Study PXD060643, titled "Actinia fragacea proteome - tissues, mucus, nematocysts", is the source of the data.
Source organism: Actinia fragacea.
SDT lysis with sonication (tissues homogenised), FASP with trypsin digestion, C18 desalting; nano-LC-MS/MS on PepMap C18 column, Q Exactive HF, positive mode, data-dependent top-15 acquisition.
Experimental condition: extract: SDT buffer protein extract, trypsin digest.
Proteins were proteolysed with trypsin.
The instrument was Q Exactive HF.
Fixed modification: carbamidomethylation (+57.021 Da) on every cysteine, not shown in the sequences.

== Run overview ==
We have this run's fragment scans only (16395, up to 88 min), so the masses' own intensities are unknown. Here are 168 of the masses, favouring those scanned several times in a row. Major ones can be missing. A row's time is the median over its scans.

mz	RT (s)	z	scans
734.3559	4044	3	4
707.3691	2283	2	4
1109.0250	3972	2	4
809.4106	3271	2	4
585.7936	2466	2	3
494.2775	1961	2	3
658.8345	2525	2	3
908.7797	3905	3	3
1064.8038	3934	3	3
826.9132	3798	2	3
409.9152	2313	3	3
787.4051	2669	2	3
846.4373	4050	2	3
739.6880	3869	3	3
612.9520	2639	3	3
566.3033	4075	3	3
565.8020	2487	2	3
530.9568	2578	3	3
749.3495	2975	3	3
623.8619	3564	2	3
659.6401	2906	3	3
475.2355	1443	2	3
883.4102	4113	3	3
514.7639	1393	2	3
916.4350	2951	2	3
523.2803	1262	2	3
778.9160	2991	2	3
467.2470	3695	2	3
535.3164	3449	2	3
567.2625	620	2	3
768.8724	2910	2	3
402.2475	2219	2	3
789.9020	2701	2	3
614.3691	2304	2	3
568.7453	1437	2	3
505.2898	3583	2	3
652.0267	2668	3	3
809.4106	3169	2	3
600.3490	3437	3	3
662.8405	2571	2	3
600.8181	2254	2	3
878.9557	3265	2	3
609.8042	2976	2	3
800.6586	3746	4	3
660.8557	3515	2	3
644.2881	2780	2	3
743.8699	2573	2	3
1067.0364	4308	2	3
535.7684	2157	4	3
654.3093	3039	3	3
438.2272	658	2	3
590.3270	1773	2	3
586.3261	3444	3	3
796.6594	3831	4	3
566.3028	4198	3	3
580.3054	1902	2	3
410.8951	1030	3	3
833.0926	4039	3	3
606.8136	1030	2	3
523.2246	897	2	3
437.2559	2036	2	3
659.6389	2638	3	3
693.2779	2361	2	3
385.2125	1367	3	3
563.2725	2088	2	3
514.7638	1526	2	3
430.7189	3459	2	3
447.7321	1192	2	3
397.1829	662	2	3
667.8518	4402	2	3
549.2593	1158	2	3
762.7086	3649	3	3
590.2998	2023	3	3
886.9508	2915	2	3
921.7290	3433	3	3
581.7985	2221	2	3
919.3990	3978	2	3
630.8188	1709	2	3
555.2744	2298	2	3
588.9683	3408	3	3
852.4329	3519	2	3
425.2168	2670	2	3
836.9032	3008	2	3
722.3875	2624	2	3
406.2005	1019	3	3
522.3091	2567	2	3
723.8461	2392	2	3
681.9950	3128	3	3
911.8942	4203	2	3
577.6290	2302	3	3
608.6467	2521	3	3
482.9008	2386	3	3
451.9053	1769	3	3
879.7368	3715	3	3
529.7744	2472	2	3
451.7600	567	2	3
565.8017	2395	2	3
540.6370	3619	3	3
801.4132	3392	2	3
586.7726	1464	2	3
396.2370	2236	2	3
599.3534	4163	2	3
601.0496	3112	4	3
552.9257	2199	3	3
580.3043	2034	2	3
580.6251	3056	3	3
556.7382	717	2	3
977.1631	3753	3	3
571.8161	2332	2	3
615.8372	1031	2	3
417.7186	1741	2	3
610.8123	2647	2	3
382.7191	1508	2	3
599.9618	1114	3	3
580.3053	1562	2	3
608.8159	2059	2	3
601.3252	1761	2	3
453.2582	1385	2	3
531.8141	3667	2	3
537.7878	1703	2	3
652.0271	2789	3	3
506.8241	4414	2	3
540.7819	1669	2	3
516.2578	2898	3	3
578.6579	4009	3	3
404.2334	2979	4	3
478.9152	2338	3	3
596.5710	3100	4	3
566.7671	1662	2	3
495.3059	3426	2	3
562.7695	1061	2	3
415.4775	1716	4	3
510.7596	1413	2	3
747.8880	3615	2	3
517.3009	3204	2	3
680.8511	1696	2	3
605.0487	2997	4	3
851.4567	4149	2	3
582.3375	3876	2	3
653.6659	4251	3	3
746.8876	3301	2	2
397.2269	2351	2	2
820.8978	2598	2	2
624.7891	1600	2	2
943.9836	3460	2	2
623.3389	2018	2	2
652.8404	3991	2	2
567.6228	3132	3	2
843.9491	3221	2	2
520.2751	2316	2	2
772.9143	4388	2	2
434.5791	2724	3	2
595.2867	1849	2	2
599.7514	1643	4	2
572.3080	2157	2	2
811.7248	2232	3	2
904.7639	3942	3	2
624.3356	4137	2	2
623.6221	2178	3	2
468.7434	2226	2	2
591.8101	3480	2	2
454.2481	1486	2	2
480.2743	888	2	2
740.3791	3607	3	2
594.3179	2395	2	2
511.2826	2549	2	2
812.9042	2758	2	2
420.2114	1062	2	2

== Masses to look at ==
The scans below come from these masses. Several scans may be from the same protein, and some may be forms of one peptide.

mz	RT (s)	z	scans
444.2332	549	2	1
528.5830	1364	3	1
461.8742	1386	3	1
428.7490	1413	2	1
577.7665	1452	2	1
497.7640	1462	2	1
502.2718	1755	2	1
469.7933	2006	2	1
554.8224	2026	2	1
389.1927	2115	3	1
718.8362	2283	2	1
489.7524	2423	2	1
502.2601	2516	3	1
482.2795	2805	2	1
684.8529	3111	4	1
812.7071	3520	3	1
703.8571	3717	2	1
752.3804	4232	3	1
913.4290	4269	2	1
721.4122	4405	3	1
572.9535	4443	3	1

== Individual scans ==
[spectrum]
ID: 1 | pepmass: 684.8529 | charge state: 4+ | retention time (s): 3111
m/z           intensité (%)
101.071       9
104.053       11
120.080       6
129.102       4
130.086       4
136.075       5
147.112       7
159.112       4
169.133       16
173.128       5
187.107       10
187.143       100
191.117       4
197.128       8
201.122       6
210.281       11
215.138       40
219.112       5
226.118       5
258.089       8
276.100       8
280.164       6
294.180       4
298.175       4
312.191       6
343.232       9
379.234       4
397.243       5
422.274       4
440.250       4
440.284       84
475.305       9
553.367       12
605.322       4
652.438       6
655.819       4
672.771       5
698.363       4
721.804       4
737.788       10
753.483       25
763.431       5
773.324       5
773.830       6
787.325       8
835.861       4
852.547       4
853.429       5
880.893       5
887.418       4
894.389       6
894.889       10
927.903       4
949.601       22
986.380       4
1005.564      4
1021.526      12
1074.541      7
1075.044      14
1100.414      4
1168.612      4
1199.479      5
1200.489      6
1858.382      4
Assignments:
147.11	y1
343.23	y3
440.28	y4
553.37	y5
652.44	y6
753.48	y7
852.55	y8
949.60	y9
475.31	y9++
1074.54	y19++
215.14	b2
894.39	b16++
129.10	y1-H2O
130.09	y1-NH3
422.27	y4-H2O
197.13	b2-H2O
187.14	a2
159.11	int SV-CO
173.13	int VT-CO
187.11	int SV
201.12	int VT
258.09	int MGS-H2O
276.10	int MGS
280.16	int PVT-H2O
294.18	int PPV
298.18	int PVT
397.24	int VPVT
104.05	imm M
136.08	imm Y
894.89	b16++ M+1
1075.04	y19++ M+1
Top candidate: TLMGSVSDYCVHHSNVPVTVIPPVK
Conf.: 0.90
Source protein: Universal stress protein A-like protein (LOC116304095, A0A6P8ITR2, Actinia tenebrosa)

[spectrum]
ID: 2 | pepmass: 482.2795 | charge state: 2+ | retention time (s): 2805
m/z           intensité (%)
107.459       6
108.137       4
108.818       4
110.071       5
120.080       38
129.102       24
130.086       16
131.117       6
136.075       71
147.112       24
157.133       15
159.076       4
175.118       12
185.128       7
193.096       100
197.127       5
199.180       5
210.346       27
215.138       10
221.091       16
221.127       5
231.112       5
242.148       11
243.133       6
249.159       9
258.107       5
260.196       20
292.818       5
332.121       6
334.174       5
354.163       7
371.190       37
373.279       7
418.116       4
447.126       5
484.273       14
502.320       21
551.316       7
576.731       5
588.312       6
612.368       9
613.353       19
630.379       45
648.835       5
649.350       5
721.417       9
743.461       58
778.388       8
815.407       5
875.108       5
Assignments:
147.11	y1
260.20	y2
373.28	y3
502.32	y4
630.38	y5
743.46	y6
221.09	b2
334.17	b3
129.10	y1-H2O
130.09	y1-NH3
612.37	y5-H2O
613.35	y5-NH3
193.10	a2
215.14	int EI-CO
242.15	int IQ
243.13	int EI
258.11	int QE
371.19	int IQE
484.27	int IQEI
136.08	imm Y
Top candidate: GYIQEILK
Conf.: 0.99
Source protein: AP-2 complex subunit alpha (LOC116302853, A0A6P8IMR0, Actinia tenebrosa)

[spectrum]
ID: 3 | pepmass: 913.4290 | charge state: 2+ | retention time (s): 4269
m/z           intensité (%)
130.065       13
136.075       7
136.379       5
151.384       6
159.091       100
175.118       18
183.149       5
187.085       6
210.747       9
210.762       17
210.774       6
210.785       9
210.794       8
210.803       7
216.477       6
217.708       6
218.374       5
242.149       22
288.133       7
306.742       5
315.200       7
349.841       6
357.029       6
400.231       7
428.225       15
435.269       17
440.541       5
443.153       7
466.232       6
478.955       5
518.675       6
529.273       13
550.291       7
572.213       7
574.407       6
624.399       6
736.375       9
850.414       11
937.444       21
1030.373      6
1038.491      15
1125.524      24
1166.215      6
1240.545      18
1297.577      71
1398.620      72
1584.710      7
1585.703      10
Assignments:
175.12	y1
550.29	y4
736.38	y5
850.41	y6
937.44	y7
1038.49	y8
1125.52	y9
1240.55	y10
1297.58	y11
1398.62	y12
1584.71	y13
242.15	b3
428.23	b4
529.27	b5
400.23	a4
288.13	int WT
159.09	imm W
1585.70	y13 M+1
Top candidate: AGLWTGDSTSNWEFVR
Conf.: 0.99
Source protein: Uncharacterized protein LOC116290231 (LOC116290231, A0A6P8HK77, Actinia tenebrosa)

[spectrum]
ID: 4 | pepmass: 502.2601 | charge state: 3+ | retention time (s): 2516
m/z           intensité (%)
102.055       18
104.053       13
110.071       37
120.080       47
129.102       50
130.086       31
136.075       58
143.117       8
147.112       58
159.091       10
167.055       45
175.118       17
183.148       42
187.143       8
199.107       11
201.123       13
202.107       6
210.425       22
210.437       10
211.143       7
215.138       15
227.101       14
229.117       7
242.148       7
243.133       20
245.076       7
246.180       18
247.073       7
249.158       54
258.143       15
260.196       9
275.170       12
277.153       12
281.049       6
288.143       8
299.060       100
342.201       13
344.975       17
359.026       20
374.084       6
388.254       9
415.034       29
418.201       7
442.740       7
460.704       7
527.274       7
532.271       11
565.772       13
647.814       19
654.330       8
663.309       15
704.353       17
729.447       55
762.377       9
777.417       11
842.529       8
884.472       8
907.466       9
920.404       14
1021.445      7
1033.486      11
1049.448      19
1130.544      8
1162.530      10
Assignments:
147.11	y1
246.18	y2
647.81	y10++
704.35	y11++
211.14	b2
527.27	b4
884.47	b7
442.74	b7++
1130.54	b9
565.77	b9++
129.10	y1-H2O
130.09	y1-NH3
183.15	a2
102.06	imm E
104.05	imm M
120.08	imm F
Top candidate: PICRPIFMDEVK
Conf.: 0.99
Source protein: Uncharacterized protein LOC116290231 (LOC116290231, A0A6P8HK77, Actinia tenebrosa)

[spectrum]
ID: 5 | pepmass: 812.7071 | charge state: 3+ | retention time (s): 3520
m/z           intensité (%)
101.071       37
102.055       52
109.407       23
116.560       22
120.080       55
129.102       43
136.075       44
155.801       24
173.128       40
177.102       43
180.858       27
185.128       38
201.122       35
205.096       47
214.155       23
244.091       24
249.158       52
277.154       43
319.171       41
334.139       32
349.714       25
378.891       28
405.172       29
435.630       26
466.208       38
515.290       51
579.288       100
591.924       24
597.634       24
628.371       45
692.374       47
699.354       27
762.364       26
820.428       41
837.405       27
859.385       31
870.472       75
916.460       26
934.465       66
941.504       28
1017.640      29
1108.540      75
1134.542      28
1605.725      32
Assignments:
319.17	y3
466.21	y4
579.29	y5
692.37	y6
820.43	y7
934.47	y8
1134.54	y10
859.39	b8
515.29	y5-CH4SO
628.37	y6-CH4SO
870.47	y8-CH4SO
916.46	y8-H2O
941.50	y9-CH4SO
837.41	y15-NH3++
101.07	a2
102.06	imm E
Top candidate: AGESICQLAEDQEANQILM[Oxidation]GSR
Conf.: 0.90
Source protein: Universal stress protein A-like protein (LOC116304095, A0A6P8ITR2, Actinia tenebrosa)

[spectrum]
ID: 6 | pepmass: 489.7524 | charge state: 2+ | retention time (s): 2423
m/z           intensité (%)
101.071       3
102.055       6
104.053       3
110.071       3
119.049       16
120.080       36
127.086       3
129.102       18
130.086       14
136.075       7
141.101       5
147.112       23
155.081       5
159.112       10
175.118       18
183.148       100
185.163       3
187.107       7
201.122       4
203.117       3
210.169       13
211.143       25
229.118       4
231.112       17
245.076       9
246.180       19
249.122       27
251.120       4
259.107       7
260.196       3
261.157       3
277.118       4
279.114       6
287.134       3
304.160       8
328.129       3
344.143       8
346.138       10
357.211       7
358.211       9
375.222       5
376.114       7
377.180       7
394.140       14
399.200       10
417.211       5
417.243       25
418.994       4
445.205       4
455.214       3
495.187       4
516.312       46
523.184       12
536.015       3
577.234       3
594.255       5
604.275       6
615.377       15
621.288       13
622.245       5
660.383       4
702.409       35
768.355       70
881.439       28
Against scan 4, the neutral mass is about 526.27 Da lighter. The peaks in common include that scan's b2, y1 and y2. Shifted by that mass: that scan's b7 to 358.21 (b3 here), b9 to 604.28 (b5 here).
Assignments:
147.11	y1
246.18	y2
375.22	y3
621.29	y5
768.36	y6
881.44	y7
211.14	b2
358.21	b3
604.28	b5
129.10	y1-H2O
130.09	y1-NH3
357.21	y3-H2O
183.15	a2
201.12	int EV-CO
229.12	int EV
245.08	int DE
251.12	int FM-CO
261.16	int IF
279.11	int FM
344.14	int DEV
376.11	int MDE
394.14	int FMD
523.18	int FMDE
102.06	imm E
104.05	imm M
120.08	imm F
Top candidate: PIFMDEVK
Conf.: 0.99
Source protein: Uncharacterized protein LOC116290231 (LOC116290231, A0A6P8HK77, Actinia tenebrosa)

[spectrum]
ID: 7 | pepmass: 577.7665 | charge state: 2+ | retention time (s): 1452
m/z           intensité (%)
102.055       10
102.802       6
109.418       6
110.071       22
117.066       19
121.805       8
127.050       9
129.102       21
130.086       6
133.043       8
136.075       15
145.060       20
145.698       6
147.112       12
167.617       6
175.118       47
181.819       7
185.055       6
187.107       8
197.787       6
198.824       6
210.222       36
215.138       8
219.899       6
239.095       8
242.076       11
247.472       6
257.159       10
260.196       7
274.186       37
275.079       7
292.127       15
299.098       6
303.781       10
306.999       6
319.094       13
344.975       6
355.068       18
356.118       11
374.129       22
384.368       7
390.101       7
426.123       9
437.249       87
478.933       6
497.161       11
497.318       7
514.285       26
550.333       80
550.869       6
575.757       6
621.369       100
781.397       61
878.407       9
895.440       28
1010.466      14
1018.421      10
Assignments:
175.12	y1
274.19	y2
437.25	y3
550.33	y4
621.37	y5
781.40	y6
895.44	y7
1010.47	y8
145.06	b2
374.13	b4
257.16	y2-NH3
878.41	y7-NH3
127.05	b2-H2O
242.08	b3-H2O
356.12	b4-H2O
117.07	a2
275.08	int NC
133.04	imm C(cam)
136.08	imm Y
Top candidate: GSDNCALYVR
Conf.: 0.99
Source protein: Uncharacterized protein LOC116290231 (LOC116290231, A0A6P8HK77, Actinia tenebrosa)

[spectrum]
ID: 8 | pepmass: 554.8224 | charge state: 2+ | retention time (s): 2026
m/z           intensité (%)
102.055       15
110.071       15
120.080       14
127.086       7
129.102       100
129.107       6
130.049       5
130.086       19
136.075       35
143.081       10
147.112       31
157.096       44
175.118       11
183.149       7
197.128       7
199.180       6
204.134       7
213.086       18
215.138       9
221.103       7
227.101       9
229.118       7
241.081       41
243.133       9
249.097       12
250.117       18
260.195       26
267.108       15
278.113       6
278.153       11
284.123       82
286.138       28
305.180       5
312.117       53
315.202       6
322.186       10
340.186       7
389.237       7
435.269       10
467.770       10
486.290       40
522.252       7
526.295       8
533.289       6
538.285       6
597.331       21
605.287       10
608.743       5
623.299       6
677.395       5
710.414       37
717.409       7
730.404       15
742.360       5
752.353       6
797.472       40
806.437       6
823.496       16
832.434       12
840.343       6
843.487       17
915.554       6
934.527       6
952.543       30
Assignments:
147.11	y1
389.24	y3
526.30	y4
597.33	y5
710.41	y6
823.50	y7
952.54	y8
157.10	b2
286.14	b3
130.09	y1-NH3
934.53	y8-H2O
467.77	y8-H2O++
129.10	a2
322.19	int IAH
435.27	int IIAH
102.06	imm E
110.07	imm H
Top candidate: GVEIIAHLEK
Conf.: 0.98
Source protein: transketolase (LOC116305455, A0A6P8IW28, Actinia tenebrosa)

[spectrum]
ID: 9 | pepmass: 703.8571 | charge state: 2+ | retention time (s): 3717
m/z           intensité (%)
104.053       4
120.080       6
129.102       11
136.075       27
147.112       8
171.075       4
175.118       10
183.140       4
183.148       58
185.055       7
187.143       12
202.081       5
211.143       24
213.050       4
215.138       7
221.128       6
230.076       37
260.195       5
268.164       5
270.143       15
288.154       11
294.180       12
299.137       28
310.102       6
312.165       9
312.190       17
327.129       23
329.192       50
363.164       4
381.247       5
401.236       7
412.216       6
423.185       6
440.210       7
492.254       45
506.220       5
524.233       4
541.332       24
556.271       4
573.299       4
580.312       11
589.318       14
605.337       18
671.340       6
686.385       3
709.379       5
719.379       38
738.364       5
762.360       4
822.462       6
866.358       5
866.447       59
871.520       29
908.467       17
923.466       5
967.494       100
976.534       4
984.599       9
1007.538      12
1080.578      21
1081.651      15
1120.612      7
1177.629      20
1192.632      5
Assignments:
175.12	y1
329.19	y3
492.25	y4
605.34	y5
719.38	y6
866.45	y7
967.49	y8
1080.58	y9
1177.63	y10
589.32	y10++
230.08	b2
327.13	b3
440.21	b4
312.17	y3-NH3
580.31	y10-H2O++
213.05	b2-NH3
310.10	b3-NH3
423.19	b4-NH3
524.23	b5-NH3
202.08	a2
299.14	a3
412.22	a4
183.15	int PL-CO
187.14	int LT-CO
211.14	int PL
215.14	int LT
294.18	int PLT-H2O
312.19	int PLT
363.16	int TFN
573.30	int PLTFN
686.39	int PLTFNI
120.08	imm F
136.08	imm Y
Top candidate: DNPLTFNIYPGR
Conf.: 0.99
Source protein: Uncharacterized protein LOC116290231 (LOC116290231, A0A6P8HK77, Actinia tenebrosa)
Further peaks fit a co-eluting peptide: STVIVGLTDEFVK (2+, m/z 704.39): y1 147.11, b3 288.15, b4 401.24, y6 738.36, y8 908.47, y9 1007.54, y10 1120.61

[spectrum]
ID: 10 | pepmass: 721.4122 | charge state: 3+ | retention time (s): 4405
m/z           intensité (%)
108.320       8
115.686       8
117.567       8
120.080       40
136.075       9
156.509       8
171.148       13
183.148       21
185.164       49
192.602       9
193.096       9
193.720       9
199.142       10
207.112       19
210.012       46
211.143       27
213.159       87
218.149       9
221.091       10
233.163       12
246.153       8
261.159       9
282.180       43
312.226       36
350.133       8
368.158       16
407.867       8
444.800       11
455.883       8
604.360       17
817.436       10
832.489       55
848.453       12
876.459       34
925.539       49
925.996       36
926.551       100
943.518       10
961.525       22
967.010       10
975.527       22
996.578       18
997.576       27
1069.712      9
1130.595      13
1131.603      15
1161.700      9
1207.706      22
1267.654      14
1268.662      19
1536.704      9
Assignments:
218.15	y2
817.44	y8
1130.60	y11
1267.65	y12
876.46	y18++
926.00	y19++
975.53	y20++
213.16	b2
312.23	b3
967.01	y20-NH3++
185.16	a2
1131.60	y11 M+1
1268.66	y12 M+1
Top candidate: VLVVGGGVTLHEALSAAEQLAK
Conf.: 0.90
Source protein: transketolase (LOC116305455, A0A6P8IW28, Actinia tenebrosa)

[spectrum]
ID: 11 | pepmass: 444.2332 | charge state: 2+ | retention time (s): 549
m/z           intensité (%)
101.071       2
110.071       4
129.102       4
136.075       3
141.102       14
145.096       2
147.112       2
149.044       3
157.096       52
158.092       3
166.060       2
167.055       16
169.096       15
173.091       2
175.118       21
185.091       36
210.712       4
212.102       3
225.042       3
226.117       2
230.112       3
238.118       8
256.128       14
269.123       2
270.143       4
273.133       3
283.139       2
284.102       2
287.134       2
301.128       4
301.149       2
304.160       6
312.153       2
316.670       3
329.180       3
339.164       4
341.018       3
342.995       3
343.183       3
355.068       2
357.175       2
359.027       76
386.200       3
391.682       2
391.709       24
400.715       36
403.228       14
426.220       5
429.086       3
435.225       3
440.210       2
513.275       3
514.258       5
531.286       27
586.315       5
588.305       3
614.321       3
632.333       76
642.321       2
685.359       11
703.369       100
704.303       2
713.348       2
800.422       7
Assignments:
175.12	y1
304.16	y2
403.23	y3
531.29	y4
632.33	y5
316.67	y5++
703.37	y6
800.42	y7
400.72	y7++
185.09	b2
256.13	b3
357.18	b4
713.35	b7
158.09	y1-NH3
287.13	y2-NH3
386.20	y3-NH3
513.28	y4-H2O
514.26	y4-NH3
614.32	y5-H2O
685.36	y6-H2O
343.18	y6-H2O++
391.71	y7-H2O++
238.12	b3-H2O
339.16	b4-H2O
157.10	a2
329.18	a4
435.23	precursor-H2O++
141.10	int PA-CO
145.10	int AT-CO
169.10	int PA
173.09	int AT
212.10	int TQ-H2O
230.11	int TQ
270.14	int PAT
283.14	int ATQ-H2O
301.15	int ATQ
101.07	imm Q
Top candidate: SPATQVER
Conf.: 0.99
Source protein: Uncharacterized protein LOC116290231 (LOC116290231, A0A6P8HK77, Actinia tenebrosa)

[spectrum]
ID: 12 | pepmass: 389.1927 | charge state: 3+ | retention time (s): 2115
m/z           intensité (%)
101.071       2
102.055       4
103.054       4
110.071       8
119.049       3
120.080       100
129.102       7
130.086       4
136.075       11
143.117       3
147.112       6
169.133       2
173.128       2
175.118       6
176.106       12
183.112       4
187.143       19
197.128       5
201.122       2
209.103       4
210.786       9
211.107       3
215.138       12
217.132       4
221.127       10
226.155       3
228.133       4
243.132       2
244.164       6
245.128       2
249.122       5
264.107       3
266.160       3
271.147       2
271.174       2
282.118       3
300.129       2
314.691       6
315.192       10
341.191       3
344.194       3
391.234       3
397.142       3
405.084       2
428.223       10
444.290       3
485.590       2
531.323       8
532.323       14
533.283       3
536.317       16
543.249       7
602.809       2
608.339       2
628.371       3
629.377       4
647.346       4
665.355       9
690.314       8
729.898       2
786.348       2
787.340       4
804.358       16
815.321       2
Assignments:
147.11	y1
341.19	y3
428.22	y4
543.25	y5
690.31	y6
804.36	y7
249.12	b2
129.10	y1-H2O
130.09	y1-NH3
266.16	y2-H2O
786.35	y7-H2O
344.19	b3-H2O
221.13	a2
187.14	int TL-CO
197.13	int TL-H2O
215.14	int TL
228.13	int LN
264.11	int SGH-H2O
282.12	int SGH
397.14	int DSGH
110.07	imm H
120.08	imm F
Top candidate: FTLNFDSGHK
Conf.: 0.99
Source protein: Uncharacterized protein LOC116290231 (LOC116290231, A0A6P8HK77, Actinia tenebrosa)

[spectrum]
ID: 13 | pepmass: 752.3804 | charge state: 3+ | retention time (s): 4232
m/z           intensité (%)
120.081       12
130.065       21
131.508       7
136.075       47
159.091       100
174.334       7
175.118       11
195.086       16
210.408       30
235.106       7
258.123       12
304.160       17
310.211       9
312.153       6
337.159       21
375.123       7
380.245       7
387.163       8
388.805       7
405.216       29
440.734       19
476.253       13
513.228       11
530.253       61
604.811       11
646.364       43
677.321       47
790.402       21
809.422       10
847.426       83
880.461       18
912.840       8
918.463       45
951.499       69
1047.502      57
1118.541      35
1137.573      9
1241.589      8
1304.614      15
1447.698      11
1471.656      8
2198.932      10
Assignments:
175.12	y1
304.16	y2
530.25	y4
677.32	y5
790.40	y6
847.43	y7
918.46	y8
1047.50	y9
1118.54	y10
1304.61	y11
195.09	b2
337.16	b4
646.36	b7
809.42	b8
405.22	b8++
880.46	b9
440.73	b9++
951.50	b10
476.25	b10++
1137.57	b11
604.81	b12++
513.23	y4-NH3
1447.70	b15-H2O
235.11	int YA
258.12	int AW
310.21	int PVL
387.16	int WAE
120.08	imm F
136.08	imm Y
159.09	imm W
Top candidate: GHAAPVLYAAWAEAGLFPEER
Conf.: 0.99
Source protein: transketolase (LOC116305455, A0A6P8IW28, Actinia tenebrosa)

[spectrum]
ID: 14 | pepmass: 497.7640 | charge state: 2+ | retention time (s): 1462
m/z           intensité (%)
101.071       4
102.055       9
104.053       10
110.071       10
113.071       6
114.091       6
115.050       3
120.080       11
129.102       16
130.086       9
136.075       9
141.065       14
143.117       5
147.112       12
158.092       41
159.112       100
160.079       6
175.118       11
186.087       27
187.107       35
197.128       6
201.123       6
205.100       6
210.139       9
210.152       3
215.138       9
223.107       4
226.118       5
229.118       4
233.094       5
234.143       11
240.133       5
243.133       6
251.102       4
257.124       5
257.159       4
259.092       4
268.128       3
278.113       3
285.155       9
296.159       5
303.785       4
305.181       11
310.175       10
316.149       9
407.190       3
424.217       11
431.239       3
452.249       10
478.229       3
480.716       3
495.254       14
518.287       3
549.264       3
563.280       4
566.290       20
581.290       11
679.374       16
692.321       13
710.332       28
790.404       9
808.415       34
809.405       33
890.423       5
Assignments:
147.11	y1
310.18	y2
424.22	y3
495.25	y4
566.29	y5
679.37	y6
808.42	y7
187.11	b2
316.15	b3
129.10	y1-H2O
130.09	y1-NH3
407.19	y3-NH3
478.23	y4-NH3
549.26	y5-NH3
790.40	y7-H2O
159.11	a2
201.12	int VE-CO
215.14	int EL-CO
229.12	int VE
243.13	int EL
257.12	int AAN
278.11	int NY
102.06	imm E
136.08	imm Y
Top candidate: SVELAANYK
Conf.: 0.99
Source protein: transketolase (LOC116305455, A0A6P8IW28, Actinia tenebrosa)
Further peaks fit a co-eluting peptide: NAVEEFASK (2+, m/z 497.75): b2 186.09, y2 234.14, b3 285.16, y3 305.18, y4 452.25, y5 581.29, y6 710.33, y7 809.41

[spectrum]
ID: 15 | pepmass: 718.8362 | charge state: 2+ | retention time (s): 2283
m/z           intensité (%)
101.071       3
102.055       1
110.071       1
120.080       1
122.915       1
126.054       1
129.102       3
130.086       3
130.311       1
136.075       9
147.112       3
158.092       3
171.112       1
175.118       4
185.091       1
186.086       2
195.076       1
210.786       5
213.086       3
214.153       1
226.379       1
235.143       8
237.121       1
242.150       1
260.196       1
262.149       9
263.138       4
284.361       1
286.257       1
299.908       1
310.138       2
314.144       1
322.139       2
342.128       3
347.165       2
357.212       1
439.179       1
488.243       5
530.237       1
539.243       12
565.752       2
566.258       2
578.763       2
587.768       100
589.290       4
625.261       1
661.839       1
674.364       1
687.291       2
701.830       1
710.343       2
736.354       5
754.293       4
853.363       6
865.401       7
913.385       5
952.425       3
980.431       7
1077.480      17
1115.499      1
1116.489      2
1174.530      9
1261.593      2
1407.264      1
Assignments:
175.12	y1
262.15	y2
488.24	y4
589.29	y5
736.35	y6
865.40	y7
980.43	y8
1077.48	y9
539.24	y9++
1174.53	y10
587.77	y10++
263.14	b2
158.09	y1-NH3
530.24	y9-H2O++
578.76	y10-H2O++
235.14	a2
185.09	int PD-CO
213.09	int PD
310.14	int PPD
342.13	int PDE
439.18	int PPDE
687.29	int PPDEFT
102.06	imm E
120.08	imm F
136.08	imm Y
Top candidate: YVPPDEFTPESR
Conf.: 0.99
Source protein: Uncharacterized protein LOC116290231 (LOC116290231, A0A6P8HK77, Actinia tenebrosa)

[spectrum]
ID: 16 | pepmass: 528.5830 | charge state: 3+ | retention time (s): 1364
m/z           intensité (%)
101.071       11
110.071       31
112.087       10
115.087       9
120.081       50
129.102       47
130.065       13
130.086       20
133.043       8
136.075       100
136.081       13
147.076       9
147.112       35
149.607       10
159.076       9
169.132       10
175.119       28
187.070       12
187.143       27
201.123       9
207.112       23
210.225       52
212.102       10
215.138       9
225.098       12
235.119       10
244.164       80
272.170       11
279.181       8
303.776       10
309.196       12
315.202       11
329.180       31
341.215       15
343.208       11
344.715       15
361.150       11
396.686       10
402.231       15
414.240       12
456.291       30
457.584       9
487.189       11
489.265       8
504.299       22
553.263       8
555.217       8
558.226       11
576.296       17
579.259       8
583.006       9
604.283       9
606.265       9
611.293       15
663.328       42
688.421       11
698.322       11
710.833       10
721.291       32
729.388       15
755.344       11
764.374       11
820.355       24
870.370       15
Assignments:
147.11	y1
244.16	y2
315.20	y3
402.23	y4
489.27	y5
576.30	y6
663.33	y7
764.37	y8
710.83	y14++
606.27	b5
721.29	b6
361.15	b6++
820.36	b7
129.10	y1-H2O
130.09	y1-NH3
207.11	a2
159.08	int AS
201.12	int VT
225.10	int SH
487.19	int SHFD
110.07	imm H
120.08	imm F
136.08	imm Y
Top candidate: YASHFDVTSSSSAPK
Conf.: 0.99
Source protein: Arsenite methyltransferase (LOC116304912, A0A6P8IX11, Actinia tenebrosa)

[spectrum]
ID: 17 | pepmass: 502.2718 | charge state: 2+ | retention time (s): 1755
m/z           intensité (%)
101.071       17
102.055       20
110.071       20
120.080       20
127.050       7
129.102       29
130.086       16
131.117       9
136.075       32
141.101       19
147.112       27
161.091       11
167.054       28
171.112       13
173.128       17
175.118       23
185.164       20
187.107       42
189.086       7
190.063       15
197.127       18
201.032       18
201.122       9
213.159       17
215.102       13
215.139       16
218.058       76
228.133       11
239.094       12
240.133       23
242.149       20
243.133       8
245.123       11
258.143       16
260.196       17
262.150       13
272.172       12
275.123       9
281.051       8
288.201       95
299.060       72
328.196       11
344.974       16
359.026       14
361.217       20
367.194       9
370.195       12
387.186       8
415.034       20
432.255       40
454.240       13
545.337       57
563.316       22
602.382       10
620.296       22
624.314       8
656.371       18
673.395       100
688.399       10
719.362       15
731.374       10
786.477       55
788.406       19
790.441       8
Assignments:
175.12	y1
262.15	y2
361.22	y3
432.26	y4
545.34	y5
673.40	y6
786.48	y7
218.06	b2
245.12	y2-NH3
656.37	y6-NH3
328.20	y6-H2O++
190.06	a2
240.13	int AVS-H2O
258.14	int AVS
101.07	imm Q
Top candidate: GCIQLAVSR
Conf.: 0.99
Source protein: AP-2 complex subunit alpha (LOC116302853, A0A6P8IMR0, Actinia tenebrosa)

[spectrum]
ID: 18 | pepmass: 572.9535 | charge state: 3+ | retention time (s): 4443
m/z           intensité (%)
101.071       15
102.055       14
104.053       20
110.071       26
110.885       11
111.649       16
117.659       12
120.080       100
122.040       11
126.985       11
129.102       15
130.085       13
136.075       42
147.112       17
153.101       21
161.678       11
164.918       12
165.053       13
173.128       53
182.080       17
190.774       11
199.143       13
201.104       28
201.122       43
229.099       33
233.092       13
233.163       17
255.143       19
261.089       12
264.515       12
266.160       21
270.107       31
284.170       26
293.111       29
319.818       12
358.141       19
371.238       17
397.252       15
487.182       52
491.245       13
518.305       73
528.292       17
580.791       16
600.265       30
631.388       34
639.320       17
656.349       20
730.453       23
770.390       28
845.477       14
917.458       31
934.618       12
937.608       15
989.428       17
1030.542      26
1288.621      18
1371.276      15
Assignments:
147.11	y1
284.17	y2
397.25	y3
528.29	y4
656.35	y5
770.39	y6
917.46	y7
1030.54	y8
1288.62	y10
201.12	b2
129.10	y1-H2O
130.09	y1-NH3
266.16	y2-H2O
639.32	y5-NH3
173.13	a2
358.14	int PME
487.18	int PMEE
600.27	int PMEEL
101.07	imm Q
102.06	imm E
104.05	imm M
110.07	imm H
120.08	imm F
Top candidate: ISPMEELFNQMLHK
Conf.: 0.99
Source protein: Uncharacterized protein LOC116290055 (LOC116290055, A0A6P8HJX8, Actinia tenebrosa)

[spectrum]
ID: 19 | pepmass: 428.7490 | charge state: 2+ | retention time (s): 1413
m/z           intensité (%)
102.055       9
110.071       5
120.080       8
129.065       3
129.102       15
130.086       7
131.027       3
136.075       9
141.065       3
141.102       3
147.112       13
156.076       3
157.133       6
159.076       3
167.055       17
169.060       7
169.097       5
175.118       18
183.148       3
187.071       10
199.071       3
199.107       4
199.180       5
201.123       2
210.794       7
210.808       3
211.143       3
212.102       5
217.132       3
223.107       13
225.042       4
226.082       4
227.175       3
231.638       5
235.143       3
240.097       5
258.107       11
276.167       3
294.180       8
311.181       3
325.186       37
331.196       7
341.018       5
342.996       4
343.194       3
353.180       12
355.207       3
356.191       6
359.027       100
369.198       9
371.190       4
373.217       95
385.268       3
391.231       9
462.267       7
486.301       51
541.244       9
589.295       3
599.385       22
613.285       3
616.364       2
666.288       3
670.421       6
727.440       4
Assignments:
175.12	y1
276.17	y2
373.22	y3
486.30	y4
599.39	y5
670.42	y6
727.44	y7
187.07	b2
258.11	b3
371.19	b4
355.21	y3-H2O
356.19	y3-NH3
235.14	y4-NH3++
169.06	b2-H2O
240.10	b3-H2O
353.18	b4-H2O
102.06	a1
159.08	a2
343.19	a4
129.07	int GA
183.15	int IP-CO
199.11	int PT
199.18	int II-CO
211.14	int IP
227.18	int II
Top candidate: EGAIIPTR
Conf.: 0.99
Source protein: Uncharacterized protein LOC116290231 (LOC116290231, A0A6P8HK77, Actinia tenebrosa)

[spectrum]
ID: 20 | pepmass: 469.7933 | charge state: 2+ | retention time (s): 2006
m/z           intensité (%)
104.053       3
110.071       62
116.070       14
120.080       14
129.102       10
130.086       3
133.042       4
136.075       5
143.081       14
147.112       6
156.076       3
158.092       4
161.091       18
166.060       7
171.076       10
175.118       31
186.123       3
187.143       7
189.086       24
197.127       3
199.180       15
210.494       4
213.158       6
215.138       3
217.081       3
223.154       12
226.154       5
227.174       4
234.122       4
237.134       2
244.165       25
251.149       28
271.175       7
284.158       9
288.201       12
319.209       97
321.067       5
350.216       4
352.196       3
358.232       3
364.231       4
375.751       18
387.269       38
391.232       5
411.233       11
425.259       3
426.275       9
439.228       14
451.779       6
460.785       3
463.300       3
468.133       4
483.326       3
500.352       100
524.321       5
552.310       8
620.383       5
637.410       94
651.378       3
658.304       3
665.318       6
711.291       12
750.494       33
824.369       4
Assignments:
175.12	y1
288.20	y2
500.35	y4
637.41	y5
319.21	y5++
439.23	b4
651.38	b6
158.09	y1-NH3
271.18	y2-NH3
483.33	y4-NH3
620.38	y5-NH3
284.16	b3-H2O
411.23	a4
460.79	precursor-H2O++
199.18	int LL-CO
213.16	int VL
227.17	int LL
237.13	int HV
350.22	int HVL
463.30	int HVLL
110.07	imm H
Top candidate: TVTHVLLR
Conf.: 0.65
Next best: TVHTVLLR (0.10)
The peaks leave doubt about the order of one residue pair.

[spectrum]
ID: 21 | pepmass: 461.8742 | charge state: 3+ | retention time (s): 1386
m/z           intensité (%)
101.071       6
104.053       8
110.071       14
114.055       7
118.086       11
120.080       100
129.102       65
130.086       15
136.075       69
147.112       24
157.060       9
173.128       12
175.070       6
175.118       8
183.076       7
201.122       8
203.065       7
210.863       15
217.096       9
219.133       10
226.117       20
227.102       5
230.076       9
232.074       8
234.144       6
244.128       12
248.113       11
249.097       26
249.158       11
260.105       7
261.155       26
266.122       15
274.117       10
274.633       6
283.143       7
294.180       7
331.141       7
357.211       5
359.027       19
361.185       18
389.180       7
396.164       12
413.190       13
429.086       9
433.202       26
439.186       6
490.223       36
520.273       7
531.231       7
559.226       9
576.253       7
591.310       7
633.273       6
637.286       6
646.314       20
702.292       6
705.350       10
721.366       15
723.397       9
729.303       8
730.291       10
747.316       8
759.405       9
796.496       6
Assignments:
147.11	y1
261.16	y2
433.20	y4
490.22	y5
637.29	y6
266.12	b2
413.19	b3
576.25	b4
633.27	b5
747.32	b6
129.10	y1-H2O
130.09	y1-NH3
244.13	y2-NH3
248.11	b2-H2O
249.10	b2-NH3
396.16	b3-NH3
559.23	b4-NH3
729.30	b6-H2O
730.29	b6-NH3
439.19	b7-NH3++
101.07	a1
230.08	int DN
110.07	imm H
120.08	imm F
136.08	imm Y
Top candidate: QHFYGNFGGDNK
Conf.: 0.99
Source protein: Uncharacterized protein LOC116290231 (LOC116290231, A0A6P8HK77, Actinia tenebrosa)

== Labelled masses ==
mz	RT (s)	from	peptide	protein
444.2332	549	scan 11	SPATQVER	Uncharacterized protein LOC116290231 (A0A6P8HK77)
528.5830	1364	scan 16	YASHFDVTSSSSAPK	Arsenite methyltransferase (A0A6P8IX11)
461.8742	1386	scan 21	QHFYGNFGGDNK	Uncharacterized protein LOC116290231 (A0A6P8HK77)
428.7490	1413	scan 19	EGAIIPTR	Uncharacterized protein LOC116290231 (A0A6P8HK77)
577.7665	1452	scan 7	GSDNCALYVR	Uncharacterized protein LOC116290231 (A0A6P8HK77)
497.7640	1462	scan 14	SVELAANYK	transketolase (A0A6P8IW28)
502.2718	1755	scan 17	GCIQLAVSR	AP-2 complex subunit alpha (A0A6P8IMR0)
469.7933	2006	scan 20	TVTHVLLR (uncertain)	-
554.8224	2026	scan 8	GVEIIAHLEK	transketolase (A0A6P8IW28)
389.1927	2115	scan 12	FTLNFDSGHK	Uncharacterized protein LOC116290231 (A0A6P8HK77)
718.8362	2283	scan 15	YVPPDEFTPESR	Uncharacterized protein LOC116290231 (A0A6P8HK77)
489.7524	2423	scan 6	PIFMDEVK	Uncharacterized protein LOC116290231 (A0A6P8HK77)
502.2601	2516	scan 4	PICRPIFMDEVK	Uncharacterized protein LOC116290231 (A0A6P8HK77)
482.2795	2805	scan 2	GYIQEILK	AP-2 complex subunit alpha (A0A6P8IMR0)
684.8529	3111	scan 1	TLMGSVSDYCVHHSNVPVTVIPPVK	Universal stress protein A-like protein (A0A6P8ITR2)
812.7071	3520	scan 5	AGESICQLAEDQEANQILM[Oxidation]GSR	Universal stress protein A-like protein (A0A6P8ITR2)
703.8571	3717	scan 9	DNPLTFNIYPGR	Uncharacterized protein LOC116290231 (A0A6P8HK77)
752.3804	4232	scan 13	GHAAPVLYAAWAEAGLFPEER	transketolase (A0A6P8IW28)
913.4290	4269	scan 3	AGLWTGDSTSNWEFVR	Uncharacterized protein LOC116290231 (A0A6P8HK77)
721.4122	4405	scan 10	VLVVGGGVTLHEALSAAEQLAK	transketolase (A0A6P8IW28)
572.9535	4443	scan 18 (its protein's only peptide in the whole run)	ISPMEELFNQMLHK	Uncharacterized protein LOC116290055 (A0A6P8HJX8) (rests on one peptide)

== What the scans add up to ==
- Scans 1 and 5: 2 peptides of Universal stress protein A-like protein (LOC116304095, A0A6P8ITR2, Actinia tenebrosa). These scans cover residues 100-121 and 129-153 of its 155 residues.
- Scans 2 and 17: 2 peptides of AP-2 complex subunit alpha (LOC116302853, A0A6P8IMR0, Actinia tenebrosa). These scans cover residues 223-231 and 556-563 of its 941 residues.
- Scans 3, 4, 6, 7, 9, 11, 12, 15, 19 and 21: 10 peptides of Uncharacterized protein LOC116290231 (LOC116290231, A0A6P8HK77, Actinia tenebrosa). These scans cover residues 5-16, 39-48, 76-83, 177-188, 567-582, 685-696, 785-802 and 817-828 of its 960 residues.
- Scans 8, 10, 13 and 14: 4 peptides of transketolase (LOC116305455, A0A6P8IW28, Actinia tenebrosa). These scans cover residues 76-96, 270-279, 461-469 and 507-528 of its 625 residues.